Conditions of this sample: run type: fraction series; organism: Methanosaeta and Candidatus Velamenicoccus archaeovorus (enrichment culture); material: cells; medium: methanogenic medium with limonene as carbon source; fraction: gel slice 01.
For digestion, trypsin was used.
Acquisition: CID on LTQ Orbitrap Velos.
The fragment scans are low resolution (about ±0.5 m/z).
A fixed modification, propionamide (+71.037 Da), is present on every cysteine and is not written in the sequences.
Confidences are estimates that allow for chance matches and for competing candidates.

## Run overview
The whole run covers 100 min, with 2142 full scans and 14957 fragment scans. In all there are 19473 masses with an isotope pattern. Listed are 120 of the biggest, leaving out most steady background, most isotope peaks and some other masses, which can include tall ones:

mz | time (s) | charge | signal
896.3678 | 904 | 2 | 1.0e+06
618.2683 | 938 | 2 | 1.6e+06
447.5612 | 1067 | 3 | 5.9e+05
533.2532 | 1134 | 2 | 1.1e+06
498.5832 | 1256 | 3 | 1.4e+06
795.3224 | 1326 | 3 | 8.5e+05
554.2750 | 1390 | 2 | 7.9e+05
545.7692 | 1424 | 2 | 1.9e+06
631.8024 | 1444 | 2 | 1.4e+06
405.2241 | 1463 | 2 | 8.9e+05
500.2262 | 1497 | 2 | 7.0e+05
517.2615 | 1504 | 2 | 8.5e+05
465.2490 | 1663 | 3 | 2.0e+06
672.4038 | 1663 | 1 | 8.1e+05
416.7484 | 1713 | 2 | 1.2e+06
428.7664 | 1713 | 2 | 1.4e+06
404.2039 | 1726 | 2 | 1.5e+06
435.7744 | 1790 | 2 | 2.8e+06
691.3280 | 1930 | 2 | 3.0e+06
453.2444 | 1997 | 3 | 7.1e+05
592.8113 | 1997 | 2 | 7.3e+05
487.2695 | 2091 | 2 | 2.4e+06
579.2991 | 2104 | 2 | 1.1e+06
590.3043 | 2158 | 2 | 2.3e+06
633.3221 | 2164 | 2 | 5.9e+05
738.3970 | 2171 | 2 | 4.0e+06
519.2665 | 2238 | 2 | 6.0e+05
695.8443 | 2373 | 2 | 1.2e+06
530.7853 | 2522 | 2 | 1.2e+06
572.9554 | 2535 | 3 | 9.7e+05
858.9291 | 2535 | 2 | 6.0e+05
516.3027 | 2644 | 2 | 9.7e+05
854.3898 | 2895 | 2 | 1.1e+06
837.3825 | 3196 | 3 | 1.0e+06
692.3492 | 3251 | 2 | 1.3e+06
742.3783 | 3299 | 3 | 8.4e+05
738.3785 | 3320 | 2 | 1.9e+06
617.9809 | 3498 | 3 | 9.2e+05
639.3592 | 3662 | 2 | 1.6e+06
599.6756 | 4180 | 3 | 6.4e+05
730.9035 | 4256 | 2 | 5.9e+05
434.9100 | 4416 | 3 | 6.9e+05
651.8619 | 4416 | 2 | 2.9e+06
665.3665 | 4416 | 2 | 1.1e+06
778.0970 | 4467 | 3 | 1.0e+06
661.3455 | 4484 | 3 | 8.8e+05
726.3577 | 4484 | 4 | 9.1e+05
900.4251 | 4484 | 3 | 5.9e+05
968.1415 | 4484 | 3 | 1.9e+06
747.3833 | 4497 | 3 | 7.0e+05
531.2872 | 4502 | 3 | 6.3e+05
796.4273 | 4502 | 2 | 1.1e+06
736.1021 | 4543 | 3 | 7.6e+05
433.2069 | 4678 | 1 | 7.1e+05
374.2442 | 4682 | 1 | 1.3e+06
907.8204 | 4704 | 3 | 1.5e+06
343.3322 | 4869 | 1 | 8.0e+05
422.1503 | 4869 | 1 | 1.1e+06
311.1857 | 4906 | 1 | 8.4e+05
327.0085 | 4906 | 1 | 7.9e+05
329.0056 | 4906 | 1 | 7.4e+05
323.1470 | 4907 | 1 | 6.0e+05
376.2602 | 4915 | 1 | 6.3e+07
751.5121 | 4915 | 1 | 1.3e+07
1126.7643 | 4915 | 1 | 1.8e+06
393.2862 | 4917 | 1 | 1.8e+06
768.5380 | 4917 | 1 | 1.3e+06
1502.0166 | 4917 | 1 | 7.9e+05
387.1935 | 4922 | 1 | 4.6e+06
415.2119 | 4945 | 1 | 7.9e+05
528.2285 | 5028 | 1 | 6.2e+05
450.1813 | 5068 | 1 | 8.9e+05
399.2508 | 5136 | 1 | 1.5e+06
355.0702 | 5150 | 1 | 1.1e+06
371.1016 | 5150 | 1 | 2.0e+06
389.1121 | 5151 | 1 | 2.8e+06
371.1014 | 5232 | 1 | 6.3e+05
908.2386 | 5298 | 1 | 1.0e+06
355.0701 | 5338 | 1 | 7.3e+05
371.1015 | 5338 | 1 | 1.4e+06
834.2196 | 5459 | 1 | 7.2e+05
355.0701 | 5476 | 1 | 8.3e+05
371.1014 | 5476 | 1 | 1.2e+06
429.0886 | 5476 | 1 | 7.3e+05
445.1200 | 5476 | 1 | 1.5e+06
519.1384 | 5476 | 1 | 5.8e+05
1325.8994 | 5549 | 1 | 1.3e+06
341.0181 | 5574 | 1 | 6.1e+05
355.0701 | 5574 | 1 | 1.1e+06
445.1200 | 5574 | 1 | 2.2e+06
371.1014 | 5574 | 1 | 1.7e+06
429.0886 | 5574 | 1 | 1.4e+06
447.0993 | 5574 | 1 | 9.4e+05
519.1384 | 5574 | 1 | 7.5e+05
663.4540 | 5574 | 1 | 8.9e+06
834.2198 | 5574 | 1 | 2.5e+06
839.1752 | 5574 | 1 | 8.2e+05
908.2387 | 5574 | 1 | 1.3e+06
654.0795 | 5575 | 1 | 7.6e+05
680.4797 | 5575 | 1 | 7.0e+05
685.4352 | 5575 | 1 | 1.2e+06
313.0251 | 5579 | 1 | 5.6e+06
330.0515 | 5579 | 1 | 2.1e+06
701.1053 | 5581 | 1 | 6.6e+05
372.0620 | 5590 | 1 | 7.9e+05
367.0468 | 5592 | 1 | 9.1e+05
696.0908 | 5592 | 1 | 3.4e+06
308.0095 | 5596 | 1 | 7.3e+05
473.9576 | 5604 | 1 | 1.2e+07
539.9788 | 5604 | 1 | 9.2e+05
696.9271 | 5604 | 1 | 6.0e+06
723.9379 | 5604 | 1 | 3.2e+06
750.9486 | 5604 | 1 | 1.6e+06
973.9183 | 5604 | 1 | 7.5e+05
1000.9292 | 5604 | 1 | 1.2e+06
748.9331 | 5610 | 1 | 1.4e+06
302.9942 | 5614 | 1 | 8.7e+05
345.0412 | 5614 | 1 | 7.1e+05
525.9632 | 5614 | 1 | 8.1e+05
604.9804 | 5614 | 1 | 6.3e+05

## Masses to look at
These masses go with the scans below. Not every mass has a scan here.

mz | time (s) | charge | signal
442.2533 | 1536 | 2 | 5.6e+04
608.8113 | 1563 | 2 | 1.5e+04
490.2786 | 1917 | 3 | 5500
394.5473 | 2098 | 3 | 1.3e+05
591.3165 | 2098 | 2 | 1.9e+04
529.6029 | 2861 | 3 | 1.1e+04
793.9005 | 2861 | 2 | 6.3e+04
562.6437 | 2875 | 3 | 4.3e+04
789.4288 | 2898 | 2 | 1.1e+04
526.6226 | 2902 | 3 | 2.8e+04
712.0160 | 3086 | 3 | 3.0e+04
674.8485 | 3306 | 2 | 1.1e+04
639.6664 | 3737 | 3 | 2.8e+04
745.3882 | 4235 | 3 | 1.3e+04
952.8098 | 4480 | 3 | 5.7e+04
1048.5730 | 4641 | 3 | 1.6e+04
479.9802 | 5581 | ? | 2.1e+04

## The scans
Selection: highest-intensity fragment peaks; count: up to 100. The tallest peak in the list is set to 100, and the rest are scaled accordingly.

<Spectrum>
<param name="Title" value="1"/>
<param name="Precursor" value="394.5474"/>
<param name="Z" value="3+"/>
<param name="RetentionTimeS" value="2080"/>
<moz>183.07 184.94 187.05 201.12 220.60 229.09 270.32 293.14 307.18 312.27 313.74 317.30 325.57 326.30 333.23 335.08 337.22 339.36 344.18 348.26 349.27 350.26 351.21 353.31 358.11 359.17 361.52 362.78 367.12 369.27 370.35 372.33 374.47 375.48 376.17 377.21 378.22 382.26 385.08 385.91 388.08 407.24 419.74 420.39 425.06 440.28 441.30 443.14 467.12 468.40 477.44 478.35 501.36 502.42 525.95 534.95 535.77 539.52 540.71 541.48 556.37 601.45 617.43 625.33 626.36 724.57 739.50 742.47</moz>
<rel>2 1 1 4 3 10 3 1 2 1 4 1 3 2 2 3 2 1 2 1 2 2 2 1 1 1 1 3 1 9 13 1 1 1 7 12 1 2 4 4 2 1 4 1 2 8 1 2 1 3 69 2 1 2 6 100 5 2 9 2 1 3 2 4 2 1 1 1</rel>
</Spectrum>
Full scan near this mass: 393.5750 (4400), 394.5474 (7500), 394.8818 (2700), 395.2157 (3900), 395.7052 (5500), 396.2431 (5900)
Peak annotations: {"y10^2+": 534.95, "y9^2+": 477.44, "y7^2+": 370.35, "b2": 229.09, "y3": 369.27, "y4": 440.28, "y8^2+": 419.74, "b6-H2O": 625.33, "a2": 201.12, "y5": 539.52, "b3": 344.18, "y4 M+1": 441.30}
Peptide call: IDDVLSVAGHR
Assignment confidence: 0.99
Runners-up: none close

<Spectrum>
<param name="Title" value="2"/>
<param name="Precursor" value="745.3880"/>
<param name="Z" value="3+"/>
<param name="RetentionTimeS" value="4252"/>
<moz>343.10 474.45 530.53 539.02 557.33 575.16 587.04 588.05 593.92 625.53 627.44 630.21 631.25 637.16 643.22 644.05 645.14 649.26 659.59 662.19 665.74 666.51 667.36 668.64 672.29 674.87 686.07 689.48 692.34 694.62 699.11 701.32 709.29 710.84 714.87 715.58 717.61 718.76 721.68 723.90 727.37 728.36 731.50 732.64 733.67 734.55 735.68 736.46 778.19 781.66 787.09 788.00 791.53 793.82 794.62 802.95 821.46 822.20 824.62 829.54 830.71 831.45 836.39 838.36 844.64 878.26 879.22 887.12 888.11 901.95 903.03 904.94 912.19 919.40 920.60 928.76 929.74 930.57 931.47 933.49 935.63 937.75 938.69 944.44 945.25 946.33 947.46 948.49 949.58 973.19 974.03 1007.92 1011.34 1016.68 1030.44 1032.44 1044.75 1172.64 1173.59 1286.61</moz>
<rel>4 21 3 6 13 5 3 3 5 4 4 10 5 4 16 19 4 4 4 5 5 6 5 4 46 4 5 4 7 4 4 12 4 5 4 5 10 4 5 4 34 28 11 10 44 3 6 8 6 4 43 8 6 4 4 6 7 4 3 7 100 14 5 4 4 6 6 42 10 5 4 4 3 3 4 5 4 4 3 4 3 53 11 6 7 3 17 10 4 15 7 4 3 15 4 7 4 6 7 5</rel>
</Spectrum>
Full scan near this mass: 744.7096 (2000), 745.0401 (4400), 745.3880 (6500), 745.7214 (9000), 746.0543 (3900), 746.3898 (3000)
Peak annotations: {"y16^2+": 830.71, "y18^2+": 937.75, "y15^2+": 787.09, "y17^2+": 887.12, "y12^2+ or y19-H2O^3+": 643.22, "y19^2+": 973.19, "y20^2+": 1016.68, "b6-H2O": 557.33, "y7": 731.50, "y6": 630.21, "y6 M+1": 631.25, "b7": 662.19, "b6": 575.16, "y8": 844.64}
Peptide call: DSSATISGDDVREGLTAVISLK
Assignment confidence: 0.99
Runners-up: none close

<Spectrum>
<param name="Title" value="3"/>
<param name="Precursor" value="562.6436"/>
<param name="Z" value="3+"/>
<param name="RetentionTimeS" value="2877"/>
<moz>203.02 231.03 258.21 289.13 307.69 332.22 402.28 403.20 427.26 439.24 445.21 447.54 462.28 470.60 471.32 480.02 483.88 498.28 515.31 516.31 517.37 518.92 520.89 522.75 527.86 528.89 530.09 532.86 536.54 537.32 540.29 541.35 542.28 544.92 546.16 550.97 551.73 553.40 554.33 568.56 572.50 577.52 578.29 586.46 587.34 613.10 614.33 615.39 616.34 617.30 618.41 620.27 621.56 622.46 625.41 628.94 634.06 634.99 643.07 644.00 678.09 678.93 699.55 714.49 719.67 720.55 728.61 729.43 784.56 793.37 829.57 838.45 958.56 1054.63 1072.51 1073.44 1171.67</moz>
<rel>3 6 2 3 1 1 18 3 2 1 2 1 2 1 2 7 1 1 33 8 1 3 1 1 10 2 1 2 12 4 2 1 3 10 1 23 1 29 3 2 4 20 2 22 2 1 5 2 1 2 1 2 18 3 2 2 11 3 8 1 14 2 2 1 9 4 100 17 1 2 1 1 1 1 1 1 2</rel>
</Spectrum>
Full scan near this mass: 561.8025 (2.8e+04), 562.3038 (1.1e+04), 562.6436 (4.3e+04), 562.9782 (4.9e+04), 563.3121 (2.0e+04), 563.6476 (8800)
Peak annotations: {"y12^2+ or y6": 728.61, "y4": 515.31, "b10^2+": 586.46, "b10-H2O^2+": 577.52, "y10^2+": 621.56, "y3": 402.28, "y11^2+": 678.09, "b9^2+": 536.54, "b11-H2O^2+": 634.06, "b9-H2O^2+": 527.86, "y12-H2O^2+": 719.67, "b11^2+": 643.07, "y4 M+1": 516.31, "b2": 231.03, "y5": 614.33, "a2": 203.02, "y3 M+1": 403.20, "y2": 289.13, "y4^2+": 258.21, "b12^2+": 699.55, "y5 M+1": 615.39}
Peptide call: TETLLRDENVLLNR
Assignment confidence: 0.99
Runners-up: none close

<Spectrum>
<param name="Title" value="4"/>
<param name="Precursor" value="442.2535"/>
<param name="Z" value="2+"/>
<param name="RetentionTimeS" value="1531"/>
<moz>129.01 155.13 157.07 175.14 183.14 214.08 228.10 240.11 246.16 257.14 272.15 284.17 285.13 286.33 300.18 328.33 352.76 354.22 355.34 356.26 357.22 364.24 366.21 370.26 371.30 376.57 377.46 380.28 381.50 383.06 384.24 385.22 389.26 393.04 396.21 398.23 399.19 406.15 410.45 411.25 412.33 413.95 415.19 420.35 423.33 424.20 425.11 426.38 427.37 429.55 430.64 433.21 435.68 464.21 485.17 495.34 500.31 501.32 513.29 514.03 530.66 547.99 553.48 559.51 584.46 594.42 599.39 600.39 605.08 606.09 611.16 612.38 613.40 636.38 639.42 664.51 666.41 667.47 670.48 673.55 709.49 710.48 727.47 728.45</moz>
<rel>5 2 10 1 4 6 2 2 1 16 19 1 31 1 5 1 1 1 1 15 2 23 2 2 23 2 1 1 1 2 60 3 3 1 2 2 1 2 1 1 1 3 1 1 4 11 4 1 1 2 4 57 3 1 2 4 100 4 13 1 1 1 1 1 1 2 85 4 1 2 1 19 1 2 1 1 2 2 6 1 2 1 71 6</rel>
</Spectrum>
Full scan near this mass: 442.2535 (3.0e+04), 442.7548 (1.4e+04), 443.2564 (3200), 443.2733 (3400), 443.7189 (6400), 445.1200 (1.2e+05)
Peak annotations: {"y4": 500.31, "y5": 599.39, "y7": 727.47, "b5": 384.24, "parent-H2O^2+": 433.21, "b4": 285.13, "y7^2+": 364.24, "y3": 371.30, "b7": 612.38, "y2": 272.15, "a4": 257.14, "a5": 356.26, "b6": 513.29, "b2": 157.07, "b3": 214.08, "y6": 670.48, "y7 M+1": 728.45, "y5^2+": 300.18, "y4 M+1": 501.32, "y5 M+1": 600.39, "b6-H2O": 495.34, "b5 M+1": 385.22, "y8^2+": 413.95, "b7-H2O": 594.42, "b7 M+1": 613.40}
Peptide call: GVGAVEVPR
Assignment confidence: 0.99
Runners-up: none close

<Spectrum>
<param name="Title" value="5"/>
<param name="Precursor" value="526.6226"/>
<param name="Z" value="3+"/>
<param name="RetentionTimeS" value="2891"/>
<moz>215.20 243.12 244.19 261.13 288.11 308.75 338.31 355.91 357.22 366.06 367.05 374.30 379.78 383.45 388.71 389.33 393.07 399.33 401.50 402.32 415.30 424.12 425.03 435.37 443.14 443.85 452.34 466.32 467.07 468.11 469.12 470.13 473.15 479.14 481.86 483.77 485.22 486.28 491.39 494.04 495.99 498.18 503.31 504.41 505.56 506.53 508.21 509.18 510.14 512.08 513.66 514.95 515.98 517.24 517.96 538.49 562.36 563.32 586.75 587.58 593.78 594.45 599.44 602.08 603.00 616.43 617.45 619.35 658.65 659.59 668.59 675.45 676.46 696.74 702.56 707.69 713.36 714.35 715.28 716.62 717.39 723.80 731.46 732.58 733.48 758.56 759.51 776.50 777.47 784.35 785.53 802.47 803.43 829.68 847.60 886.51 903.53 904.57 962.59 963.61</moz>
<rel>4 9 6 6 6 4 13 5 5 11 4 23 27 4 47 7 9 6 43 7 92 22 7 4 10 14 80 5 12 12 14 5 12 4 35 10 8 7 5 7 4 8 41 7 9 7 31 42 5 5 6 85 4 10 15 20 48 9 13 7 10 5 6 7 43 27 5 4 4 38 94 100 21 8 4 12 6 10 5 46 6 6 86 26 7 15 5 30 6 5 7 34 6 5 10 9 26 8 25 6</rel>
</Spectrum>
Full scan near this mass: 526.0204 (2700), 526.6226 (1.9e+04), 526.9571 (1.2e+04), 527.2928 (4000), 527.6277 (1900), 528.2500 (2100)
Peak annotations: {"b5": 675.45, "b7-H2O^2+": 415.30, "y6": 731.46, "y8^2+": 452.34, "b4": 562.36, "b6^2+": 388.71, "b12^2+": 716.62, "b10^2+": 603.00, "y9^2+": 509.18, "y4": 503.31, "b11^2+": 659.59, "b8^2+": 481.86, "y7": 802.47, "b6": 776.50, "b6-H2O^2+": 379.78, "y5": 616.43, "y8": 903.53, "y6 M+1": 732.58, "b8": 962.59, "y3": 374.30, "b5 M+1": 676.46, "b9^2+": 538.49, "b5^2+": 338.31, "b7": 847.60, "b4 M+1": 563.32, "y8-NH3": 886.51, "y8 M+1": 904.57, "y4 M+1": 504.41, "b6 M+1": 777.47, "b8 M+1": 963.61, "b3": 399.33, "y7 M+1": 803.43, "y5-NH3": 599.44, "y2": 261.13, "y5 M+1": 617.45}
Peptide call: RIEYITADLELNK
Assignment confidence: 0.99
Runners-up: none close

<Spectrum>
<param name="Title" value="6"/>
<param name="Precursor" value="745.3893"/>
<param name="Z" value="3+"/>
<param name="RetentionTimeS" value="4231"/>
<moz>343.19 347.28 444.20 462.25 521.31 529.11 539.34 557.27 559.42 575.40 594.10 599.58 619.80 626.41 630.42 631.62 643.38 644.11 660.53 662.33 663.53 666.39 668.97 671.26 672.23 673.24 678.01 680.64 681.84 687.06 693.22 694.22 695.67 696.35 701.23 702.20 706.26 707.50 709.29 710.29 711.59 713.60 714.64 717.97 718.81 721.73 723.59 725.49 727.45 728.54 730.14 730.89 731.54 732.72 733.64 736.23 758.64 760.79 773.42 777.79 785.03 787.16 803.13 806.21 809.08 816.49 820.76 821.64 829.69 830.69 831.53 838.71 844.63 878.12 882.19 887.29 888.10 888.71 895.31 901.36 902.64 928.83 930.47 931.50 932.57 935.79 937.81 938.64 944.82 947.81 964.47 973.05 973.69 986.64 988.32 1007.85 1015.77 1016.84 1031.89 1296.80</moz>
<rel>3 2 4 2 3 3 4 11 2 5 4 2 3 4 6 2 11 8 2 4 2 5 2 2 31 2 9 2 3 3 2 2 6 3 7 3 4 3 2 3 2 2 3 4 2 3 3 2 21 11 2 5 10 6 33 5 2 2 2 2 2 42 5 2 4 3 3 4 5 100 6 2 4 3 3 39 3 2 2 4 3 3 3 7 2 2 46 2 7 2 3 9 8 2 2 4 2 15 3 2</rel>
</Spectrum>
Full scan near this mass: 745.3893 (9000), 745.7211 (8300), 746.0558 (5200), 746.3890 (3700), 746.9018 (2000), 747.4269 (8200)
The same precursor as scan 2 and at about the same time. Recurring here: scan 2's y7, y8, y15^2+, y16^2+, y17^2+, y18^2+, y19^2+ and y20^2+.
Peak annotations: {"y16^2+": 830.69, "y18^2+": 937.81, "y15^2+": 787.16, "y17^2+": 887.29, "y20-H2O^3+": 672.23, "y20^2+": 1016.84, "b6-H2O": 557.27, "y12^2+": 643.38, "y7": 731.54, "y19^2+": 973.05, "y20^3+": 678.01, "y6": 630.42, "y7 M+1": 732.72, "b6": 575.40, "y8": 844.63, "b7": 662.33, "b5-H2O": 444.20, "y3": 347.28, "b5": 462.25, "y5": 559.42}
Peptide call: DSSATISGDDVREGLTAVISLK
Assignment confidence: 0.99
Runners-up: none close

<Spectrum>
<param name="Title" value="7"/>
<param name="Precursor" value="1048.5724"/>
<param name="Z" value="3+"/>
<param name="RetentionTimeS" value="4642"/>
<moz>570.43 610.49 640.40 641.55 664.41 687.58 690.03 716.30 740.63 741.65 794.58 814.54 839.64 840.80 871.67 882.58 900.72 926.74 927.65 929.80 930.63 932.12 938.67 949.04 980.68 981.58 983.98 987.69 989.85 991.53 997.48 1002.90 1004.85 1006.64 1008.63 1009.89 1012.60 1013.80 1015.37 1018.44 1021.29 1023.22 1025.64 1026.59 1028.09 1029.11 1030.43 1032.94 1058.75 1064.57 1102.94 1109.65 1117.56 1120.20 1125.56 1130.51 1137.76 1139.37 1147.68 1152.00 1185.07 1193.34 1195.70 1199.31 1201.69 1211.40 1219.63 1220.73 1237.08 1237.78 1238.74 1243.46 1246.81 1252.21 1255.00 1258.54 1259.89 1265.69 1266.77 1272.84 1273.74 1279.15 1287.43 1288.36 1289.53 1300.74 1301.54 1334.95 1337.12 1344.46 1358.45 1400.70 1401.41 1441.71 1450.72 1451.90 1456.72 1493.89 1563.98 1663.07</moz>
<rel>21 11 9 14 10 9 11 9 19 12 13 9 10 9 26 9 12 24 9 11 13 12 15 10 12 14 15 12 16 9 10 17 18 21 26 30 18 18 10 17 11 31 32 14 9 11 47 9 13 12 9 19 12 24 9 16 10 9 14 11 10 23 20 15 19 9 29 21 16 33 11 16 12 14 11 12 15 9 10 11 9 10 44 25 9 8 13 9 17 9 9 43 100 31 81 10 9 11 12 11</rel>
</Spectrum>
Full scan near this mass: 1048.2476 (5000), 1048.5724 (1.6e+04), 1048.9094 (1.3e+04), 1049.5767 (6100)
Peak annotations: {"b30^2+": 1450.72, "b27^2+": 1287.43, "b29^2+": 1400.70, "b12": 1237.78, "y10": 1025.64, "b30-H2O^2+": 1441.71, "b12-H2O": 1219.63, "y9": 926.74, "y5": 570.43, "b12-H2O M+1": 1220.73, "y12": 1195.70, "y7": 740.63, "y10 M+1": 1026.59, "y6": 641.55, "y23^2+": 1117.56, "y16": 1493.89, "b12 M+1": 1238.74, "y13": 1266.77, "y8": 839.64, "y9 M+1": 927.65, "b28^2+": 1344.46}
Peptide call: FTVTSGDDSLTLPLMAIGGAGIVSVVANIVPK isolated at M+1
Assignment confidence: 0.90
Runners-up: none close

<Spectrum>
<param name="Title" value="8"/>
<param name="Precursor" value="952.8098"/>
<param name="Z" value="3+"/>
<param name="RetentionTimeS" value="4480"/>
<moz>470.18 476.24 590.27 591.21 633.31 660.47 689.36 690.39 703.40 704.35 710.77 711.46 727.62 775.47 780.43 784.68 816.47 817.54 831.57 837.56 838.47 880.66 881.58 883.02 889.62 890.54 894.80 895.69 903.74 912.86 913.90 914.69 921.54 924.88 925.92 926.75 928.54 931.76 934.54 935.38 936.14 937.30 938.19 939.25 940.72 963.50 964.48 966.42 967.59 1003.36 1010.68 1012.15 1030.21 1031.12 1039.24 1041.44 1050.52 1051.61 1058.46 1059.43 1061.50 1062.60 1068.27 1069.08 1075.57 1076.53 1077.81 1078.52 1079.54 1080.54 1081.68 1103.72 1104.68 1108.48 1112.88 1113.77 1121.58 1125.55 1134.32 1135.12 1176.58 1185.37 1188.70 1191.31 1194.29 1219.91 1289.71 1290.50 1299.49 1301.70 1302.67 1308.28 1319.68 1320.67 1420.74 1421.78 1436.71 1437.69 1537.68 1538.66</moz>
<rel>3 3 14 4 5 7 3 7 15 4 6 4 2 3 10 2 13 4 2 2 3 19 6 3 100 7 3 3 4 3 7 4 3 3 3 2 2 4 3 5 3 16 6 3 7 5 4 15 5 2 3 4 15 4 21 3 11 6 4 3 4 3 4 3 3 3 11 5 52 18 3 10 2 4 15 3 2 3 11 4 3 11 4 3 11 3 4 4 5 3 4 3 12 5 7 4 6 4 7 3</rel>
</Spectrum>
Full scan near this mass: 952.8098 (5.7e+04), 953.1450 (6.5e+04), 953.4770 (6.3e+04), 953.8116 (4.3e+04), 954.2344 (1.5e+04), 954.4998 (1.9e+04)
Peak annotations: {"y16^2+": 889.62, "b9": 1079.54, "y19^2+": 1039.24, "y16-H2O^2+": 880.66, "b9 M+1": 1080.54, "y6": 703.40, "b8": 966.42, "y20^2+": 1112.88, "y19-H2O^2+": 1030.21, "y5": 590.27, "y7": 816.47, "y12": 1319.68, "b20^2+": 1134.32, "b19^2+": 1077.81, "y9": 1050.52, "y21^2+": 1194.29, "b6": 780.43, "y20-H2O^2+": 1103.72, "b13": 1537.68, "y13": 1420.74, "y12^2+": 660.47, "b12": 1436.71, "y12 M+1": 1320.67, "b5": 633.31, "y8": 963.50, "b8 M+1": 967.59, "b11": 1289.71, "y7 M+1": 817.54, "b9-H2O": 1061.50, "y6 M+1": 704.35, "y5 M+1": 591.21, "y13 M+1": 1421.78, "y8 M+1": 964.48, "b12 M+1": 1437.69, "y4": 476.24, "b13 M+1": 1538.66, "y23^2+": 1308.28, "b10": 1176.58, "y10": 1121.58}
Peptide call: IQEVYFGELPLM(+15.99)TPTASFIINGDER
Assignment confidence: 0.99
Runners-up: none close

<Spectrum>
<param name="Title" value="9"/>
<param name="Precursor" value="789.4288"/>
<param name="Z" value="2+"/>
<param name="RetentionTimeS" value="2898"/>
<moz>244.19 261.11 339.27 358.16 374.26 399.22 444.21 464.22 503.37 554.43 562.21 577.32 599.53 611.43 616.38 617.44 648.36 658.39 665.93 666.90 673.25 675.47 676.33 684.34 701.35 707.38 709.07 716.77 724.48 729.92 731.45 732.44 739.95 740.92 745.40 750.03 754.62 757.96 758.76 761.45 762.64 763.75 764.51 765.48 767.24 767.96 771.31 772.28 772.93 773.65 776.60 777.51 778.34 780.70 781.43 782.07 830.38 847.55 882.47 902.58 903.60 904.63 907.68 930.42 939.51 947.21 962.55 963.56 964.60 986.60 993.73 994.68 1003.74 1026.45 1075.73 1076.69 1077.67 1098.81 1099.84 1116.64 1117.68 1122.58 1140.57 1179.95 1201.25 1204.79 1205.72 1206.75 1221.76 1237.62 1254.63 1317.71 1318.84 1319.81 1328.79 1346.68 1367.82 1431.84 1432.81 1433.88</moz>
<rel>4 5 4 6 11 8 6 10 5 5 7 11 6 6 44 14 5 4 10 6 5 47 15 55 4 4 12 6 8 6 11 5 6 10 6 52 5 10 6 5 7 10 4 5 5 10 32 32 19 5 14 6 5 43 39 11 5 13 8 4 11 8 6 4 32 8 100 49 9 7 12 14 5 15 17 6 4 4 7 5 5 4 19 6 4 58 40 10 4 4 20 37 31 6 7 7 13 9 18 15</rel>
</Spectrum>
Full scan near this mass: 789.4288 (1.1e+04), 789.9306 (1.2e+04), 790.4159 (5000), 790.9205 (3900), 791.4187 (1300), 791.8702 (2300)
The same neutral mass as scan 5, in a different charge state and at about the same time. Recurring here: that scan's b7, b8, y2, y3, y4, y5, y6 and y8.
Peak annotations: {"b8": 962.55, "b10": 1204.79, "b8 M+1": 963.56, "b5": 675.47, "y5": 616.38, "parent-H2O^2+": 780.70, "b10 M+1": 1205.72, "b11": 1317.71, "b11 M+1": 1318.84, "b9": 1075.73, "b5 M+1": 676.33, "y5 M+1": 617.44, "b6": 776.60, "b7": 847.55, "y6": 731.45, "y8": 903.60, "y3": 374.26, "b12": 1431.84, "y8 M+1": 904.63, "b3": 399.22, "b4": 562.21, "b9 M+1": 1076.69, "b6 M+1": 777.51, "y2": 261.11, "b7-NH3": 830.38, "y6 M+1": 732.44, "y4": 503.37, "b5-NH3": 658.39, "y2-NH3": 244.19}
Peptide call: RIEYITADLELNK
Assignment confidence: 0.99
Runners-up: none close

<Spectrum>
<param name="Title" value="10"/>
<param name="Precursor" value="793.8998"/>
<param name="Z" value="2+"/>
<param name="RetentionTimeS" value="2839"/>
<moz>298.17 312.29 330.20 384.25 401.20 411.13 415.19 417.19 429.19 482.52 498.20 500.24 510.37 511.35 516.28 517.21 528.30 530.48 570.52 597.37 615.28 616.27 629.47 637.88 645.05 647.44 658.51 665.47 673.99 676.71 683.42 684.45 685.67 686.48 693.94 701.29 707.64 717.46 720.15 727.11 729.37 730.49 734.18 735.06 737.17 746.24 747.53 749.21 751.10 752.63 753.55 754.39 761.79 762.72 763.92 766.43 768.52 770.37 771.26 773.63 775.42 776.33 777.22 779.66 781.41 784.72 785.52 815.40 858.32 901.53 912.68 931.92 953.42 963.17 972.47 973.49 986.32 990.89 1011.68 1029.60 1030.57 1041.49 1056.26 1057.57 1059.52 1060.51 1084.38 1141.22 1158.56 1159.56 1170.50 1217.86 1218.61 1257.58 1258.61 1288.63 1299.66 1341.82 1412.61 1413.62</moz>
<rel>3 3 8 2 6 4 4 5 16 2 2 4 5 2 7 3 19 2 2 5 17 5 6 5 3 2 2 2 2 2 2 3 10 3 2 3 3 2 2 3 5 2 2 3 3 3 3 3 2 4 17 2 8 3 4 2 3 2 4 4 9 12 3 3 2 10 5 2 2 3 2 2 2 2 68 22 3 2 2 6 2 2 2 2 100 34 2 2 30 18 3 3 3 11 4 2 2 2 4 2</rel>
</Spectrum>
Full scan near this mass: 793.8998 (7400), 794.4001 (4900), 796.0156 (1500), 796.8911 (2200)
Peak annotations: {"y9": 1059.52, "y8": 972.47, "y9 M+1": 1060.51, "y10": 1158.56, "y8 M+1": 973.49, "b5": 528.30, "y10 M+1": 1159.56, "b6": 615.28, "b4": 429.19, "y11": 1257.58, "y12^2+": 685.67, "parent-H2O^2+": 784.72, "b3": 330.20, "y4": 516.28, "a4": 401.20, "b6 M+1": 616.27, "y6-NH3": 729.37, "b5-H2O": 510.37, "b6-H2O": 597.37, "y3": 417.19, "y11 M+1": 1258.61, "b13": 1412.61, "a5": 500.24, "b4-H2O": 411.13, "b11": 1170.50, "y4 M+1": 517.21, "y9-H2O": 1041.49, "y6-NH3 M+1": 730.49, "b13 M+1": 1413.62, "b12": 1299.66}
Peptide call: SEIVVSPEDDVELR
Assignment confidence: 0.99
Runners-up: none close

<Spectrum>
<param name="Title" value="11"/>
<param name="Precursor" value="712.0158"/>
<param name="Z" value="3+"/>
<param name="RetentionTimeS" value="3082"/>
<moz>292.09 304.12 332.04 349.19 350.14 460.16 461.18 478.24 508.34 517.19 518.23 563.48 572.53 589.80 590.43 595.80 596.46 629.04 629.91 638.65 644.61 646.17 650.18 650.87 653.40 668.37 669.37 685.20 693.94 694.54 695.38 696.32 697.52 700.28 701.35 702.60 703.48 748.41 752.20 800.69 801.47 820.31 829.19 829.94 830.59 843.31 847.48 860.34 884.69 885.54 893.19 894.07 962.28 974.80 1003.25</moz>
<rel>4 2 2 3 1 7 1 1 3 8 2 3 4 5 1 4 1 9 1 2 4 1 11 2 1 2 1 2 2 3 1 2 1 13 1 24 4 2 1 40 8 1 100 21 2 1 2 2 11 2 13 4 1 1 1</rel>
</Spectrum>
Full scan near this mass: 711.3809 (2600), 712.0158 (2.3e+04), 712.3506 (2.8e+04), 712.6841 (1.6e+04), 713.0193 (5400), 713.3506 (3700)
Peak annotations: {"y15^2+": 829.19, "y14^2+": 800.69, "y12^2+": 702.60, "y16^2+ or b16-H2O^2+": 893.19, "y17^3+": 650.18, "y11^2+": 629.04, "b5-H2O": 517.19, "b4-H2O": 460.16, "y16^3+": 595.80, "y10^2+": 572.53, "y9^2+": 508.34, "b5-H2O M+1": 518.23, "b4-H2O M+1": 461.18}
Peptide call: EGYQGPVFIQGDHFQVNAK
Assignment confidence: 0.99
Runners-up: none close

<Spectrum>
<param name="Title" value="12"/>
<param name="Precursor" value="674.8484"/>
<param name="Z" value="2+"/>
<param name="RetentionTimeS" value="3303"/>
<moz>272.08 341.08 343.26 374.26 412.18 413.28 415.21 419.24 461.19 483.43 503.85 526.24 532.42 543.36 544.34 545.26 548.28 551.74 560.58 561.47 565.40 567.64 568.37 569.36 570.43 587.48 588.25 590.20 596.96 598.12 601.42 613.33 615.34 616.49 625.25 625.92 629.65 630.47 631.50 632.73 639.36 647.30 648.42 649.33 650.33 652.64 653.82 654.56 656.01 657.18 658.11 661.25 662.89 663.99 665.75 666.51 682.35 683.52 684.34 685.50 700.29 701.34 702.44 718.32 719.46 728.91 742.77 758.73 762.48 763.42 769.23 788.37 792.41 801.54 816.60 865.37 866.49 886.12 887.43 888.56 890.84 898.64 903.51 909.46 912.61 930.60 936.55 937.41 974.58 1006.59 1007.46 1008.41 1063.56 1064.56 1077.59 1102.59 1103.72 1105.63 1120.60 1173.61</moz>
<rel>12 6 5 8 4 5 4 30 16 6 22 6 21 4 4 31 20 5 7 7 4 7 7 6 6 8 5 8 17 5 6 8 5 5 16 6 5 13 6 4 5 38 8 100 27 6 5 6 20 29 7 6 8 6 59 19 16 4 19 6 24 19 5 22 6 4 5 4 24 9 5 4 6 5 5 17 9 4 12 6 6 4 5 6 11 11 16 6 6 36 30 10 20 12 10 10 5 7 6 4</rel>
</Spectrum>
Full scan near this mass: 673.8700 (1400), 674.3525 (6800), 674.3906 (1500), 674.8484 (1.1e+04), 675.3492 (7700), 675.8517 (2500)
Peak annotations: {"y5": 649.33, "parent-H2O^2+": 665.75, "y8": 1006.59, "y8 M+1": 1007.46, "y3": 419.24, "y5 M+1": 650.33, "b7": 700.29, "y6": 762.48, "y8^2+": 503.85, "y9^2+": 532.42, "y9": 1063.56, "y4": 548.28, "y10^2+": 596.96, "y11^2+": 625.25, "b7-H2O": 682.35, "y9 M+1": 1064.56, "y2": 272.08, "b9": 930.60, "b10": 1077.59, "y6 M+1": 763.42, "y7": 909.46, "b4": 343.26, "b8": 801.54, "a5": 412.18, "b7-H2O M+1": 683.52}
Peptide call: VGEGPFITEFPR
Assignment confidence: 0.99
Runners-up: none close

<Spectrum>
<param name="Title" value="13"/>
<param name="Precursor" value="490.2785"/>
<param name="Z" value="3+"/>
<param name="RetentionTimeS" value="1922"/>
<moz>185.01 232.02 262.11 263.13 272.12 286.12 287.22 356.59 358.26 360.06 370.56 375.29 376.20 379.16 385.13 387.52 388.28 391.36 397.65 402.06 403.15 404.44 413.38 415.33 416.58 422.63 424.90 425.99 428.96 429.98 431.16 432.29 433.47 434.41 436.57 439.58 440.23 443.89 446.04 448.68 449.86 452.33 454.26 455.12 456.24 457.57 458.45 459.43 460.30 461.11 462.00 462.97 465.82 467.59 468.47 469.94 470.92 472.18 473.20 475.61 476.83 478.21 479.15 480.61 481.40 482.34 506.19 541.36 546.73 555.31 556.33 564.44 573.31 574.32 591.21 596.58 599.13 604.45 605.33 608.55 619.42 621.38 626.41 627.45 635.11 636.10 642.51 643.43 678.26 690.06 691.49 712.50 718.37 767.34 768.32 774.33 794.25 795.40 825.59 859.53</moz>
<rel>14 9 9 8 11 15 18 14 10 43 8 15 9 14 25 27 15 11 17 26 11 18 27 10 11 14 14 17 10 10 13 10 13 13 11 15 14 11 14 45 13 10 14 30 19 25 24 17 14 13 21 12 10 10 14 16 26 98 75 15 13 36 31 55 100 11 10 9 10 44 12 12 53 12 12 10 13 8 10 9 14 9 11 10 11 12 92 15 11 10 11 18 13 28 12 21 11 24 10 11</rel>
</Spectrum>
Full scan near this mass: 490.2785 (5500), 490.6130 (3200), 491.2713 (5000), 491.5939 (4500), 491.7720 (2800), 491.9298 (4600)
Peak annotations: {"y5": 573.31, "b8^2+": 448.68, "b10^2+ or y5-H2O": 555.31, "y3": 360.06, "b7^2+": 413.38, "b6": 712.50, "b11^2+": 619.42, "y5 M+1": 574.32, "y8^2+": 443.89, "b7": 825.59, "y2": 232.02}
Peptide call: KLNNLELANVQGR
Assignment confidence: 0.99
Runners-up: none close

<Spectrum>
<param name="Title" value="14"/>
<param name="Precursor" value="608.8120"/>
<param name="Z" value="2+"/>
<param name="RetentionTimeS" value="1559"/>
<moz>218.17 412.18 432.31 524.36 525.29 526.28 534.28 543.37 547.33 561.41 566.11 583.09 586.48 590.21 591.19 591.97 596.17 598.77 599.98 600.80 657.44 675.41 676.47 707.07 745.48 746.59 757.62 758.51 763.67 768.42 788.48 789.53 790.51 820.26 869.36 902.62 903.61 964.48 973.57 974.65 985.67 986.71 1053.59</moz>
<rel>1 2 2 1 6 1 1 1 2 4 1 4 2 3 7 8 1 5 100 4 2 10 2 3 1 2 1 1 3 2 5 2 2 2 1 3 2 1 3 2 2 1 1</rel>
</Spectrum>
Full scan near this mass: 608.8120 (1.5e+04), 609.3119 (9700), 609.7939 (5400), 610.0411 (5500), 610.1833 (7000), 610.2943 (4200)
Peak annotations: {"parent-H2O^2+": 599.98, "y6": 675.41, "b5-NH3": 525.29, "y7": 788.48, "y5": 561.41, "y8": 902.62, "y9": 973.57, "y6 M+1": 676.47, "b4-NH3": 412.18, "y4": 432.31, "y8 M+1": 903.61, "y7 M+1": 789.53, "y9 M+1": 974.65, "y2": 218.17, "b5-NH3 M+1": 526.28}
Peptide call: QDANLNETLAK
Assignment confidence: 0.99
Runners-up: none close

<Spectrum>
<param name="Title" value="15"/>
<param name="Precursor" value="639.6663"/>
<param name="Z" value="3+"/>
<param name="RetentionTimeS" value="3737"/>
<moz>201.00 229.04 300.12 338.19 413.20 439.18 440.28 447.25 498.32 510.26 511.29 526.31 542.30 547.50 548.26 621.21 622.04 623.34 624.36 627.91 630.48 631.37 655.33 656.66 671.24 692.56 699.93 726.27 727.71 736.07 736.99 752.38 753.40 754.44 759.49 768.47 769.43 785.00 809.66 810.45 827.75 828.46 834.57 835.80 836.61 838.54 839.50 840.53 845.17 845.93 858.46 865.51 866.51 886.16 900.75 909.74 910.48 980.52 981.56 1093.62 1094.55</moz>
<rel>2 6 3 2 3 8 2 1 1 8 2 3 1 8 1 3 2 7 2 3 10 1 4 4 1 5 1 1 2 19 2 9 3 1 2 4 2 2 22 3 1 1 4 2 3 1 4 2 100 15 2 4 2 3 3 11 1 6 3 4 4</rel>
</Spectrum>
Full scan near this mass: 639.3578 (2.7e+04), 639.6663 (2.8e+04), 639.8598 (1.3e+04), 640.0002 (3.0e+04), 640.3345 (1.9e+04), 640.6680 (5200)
Peak annotations: {"y15^2+": 845.17, "y14^2+": 809.66, "y13^2+": 736.07, "y16^2+": 909.74, "y5": 630.48, "y9^2+": 547.50, "b2": 229.04, "y12^2+": 692.56, "b16^2+": 886.16, "y10^2+": 621.21, "b3": 300.12, "a2": 201.00, "y5 M+1": 631.37}
Peptide call: VEAFSAAFHVVEQNIQK
Assignment confidence: 0.99
Runners-up: none close

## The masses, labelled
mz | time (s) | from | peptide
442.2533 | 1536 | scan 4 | GVGAVEVPR
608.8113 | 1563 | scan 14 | QDANLNETLAK
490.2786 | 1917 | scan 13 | KLNNLELANVQGR
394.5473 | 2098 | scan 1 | IDDVLSVAGHR
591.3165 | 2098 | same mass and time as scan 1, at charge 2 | IDDVLSVAGHR
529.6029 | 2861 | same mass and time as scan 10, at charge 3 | SEIVVSPEDDVELR
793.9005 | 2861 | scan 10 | SEIVVSPEDDVELR
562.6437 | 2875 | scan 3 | TETLLRDENVLLNR
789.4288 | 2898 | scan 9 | RIEYITADLELNK
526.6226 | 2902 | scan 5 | RIEYITADLELNK
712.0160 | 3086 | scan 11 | EGYQGPVFIQGDHFQVNAK
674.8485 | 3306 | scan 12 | VGEGPFITEFPR
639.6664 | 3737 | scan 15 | VEAFSAAFHVVEQNIQK
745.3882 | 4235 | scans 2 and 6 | DSSATISGDDVREGLTAVISLK
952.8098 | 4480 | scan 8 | IQEVYFGELPLM(+15.99)TPTASFIINGDER
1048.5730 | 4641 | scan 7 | FTVTSGDDSLTLPLMAIGGAGIVSVVANIVPK isolated at M+1
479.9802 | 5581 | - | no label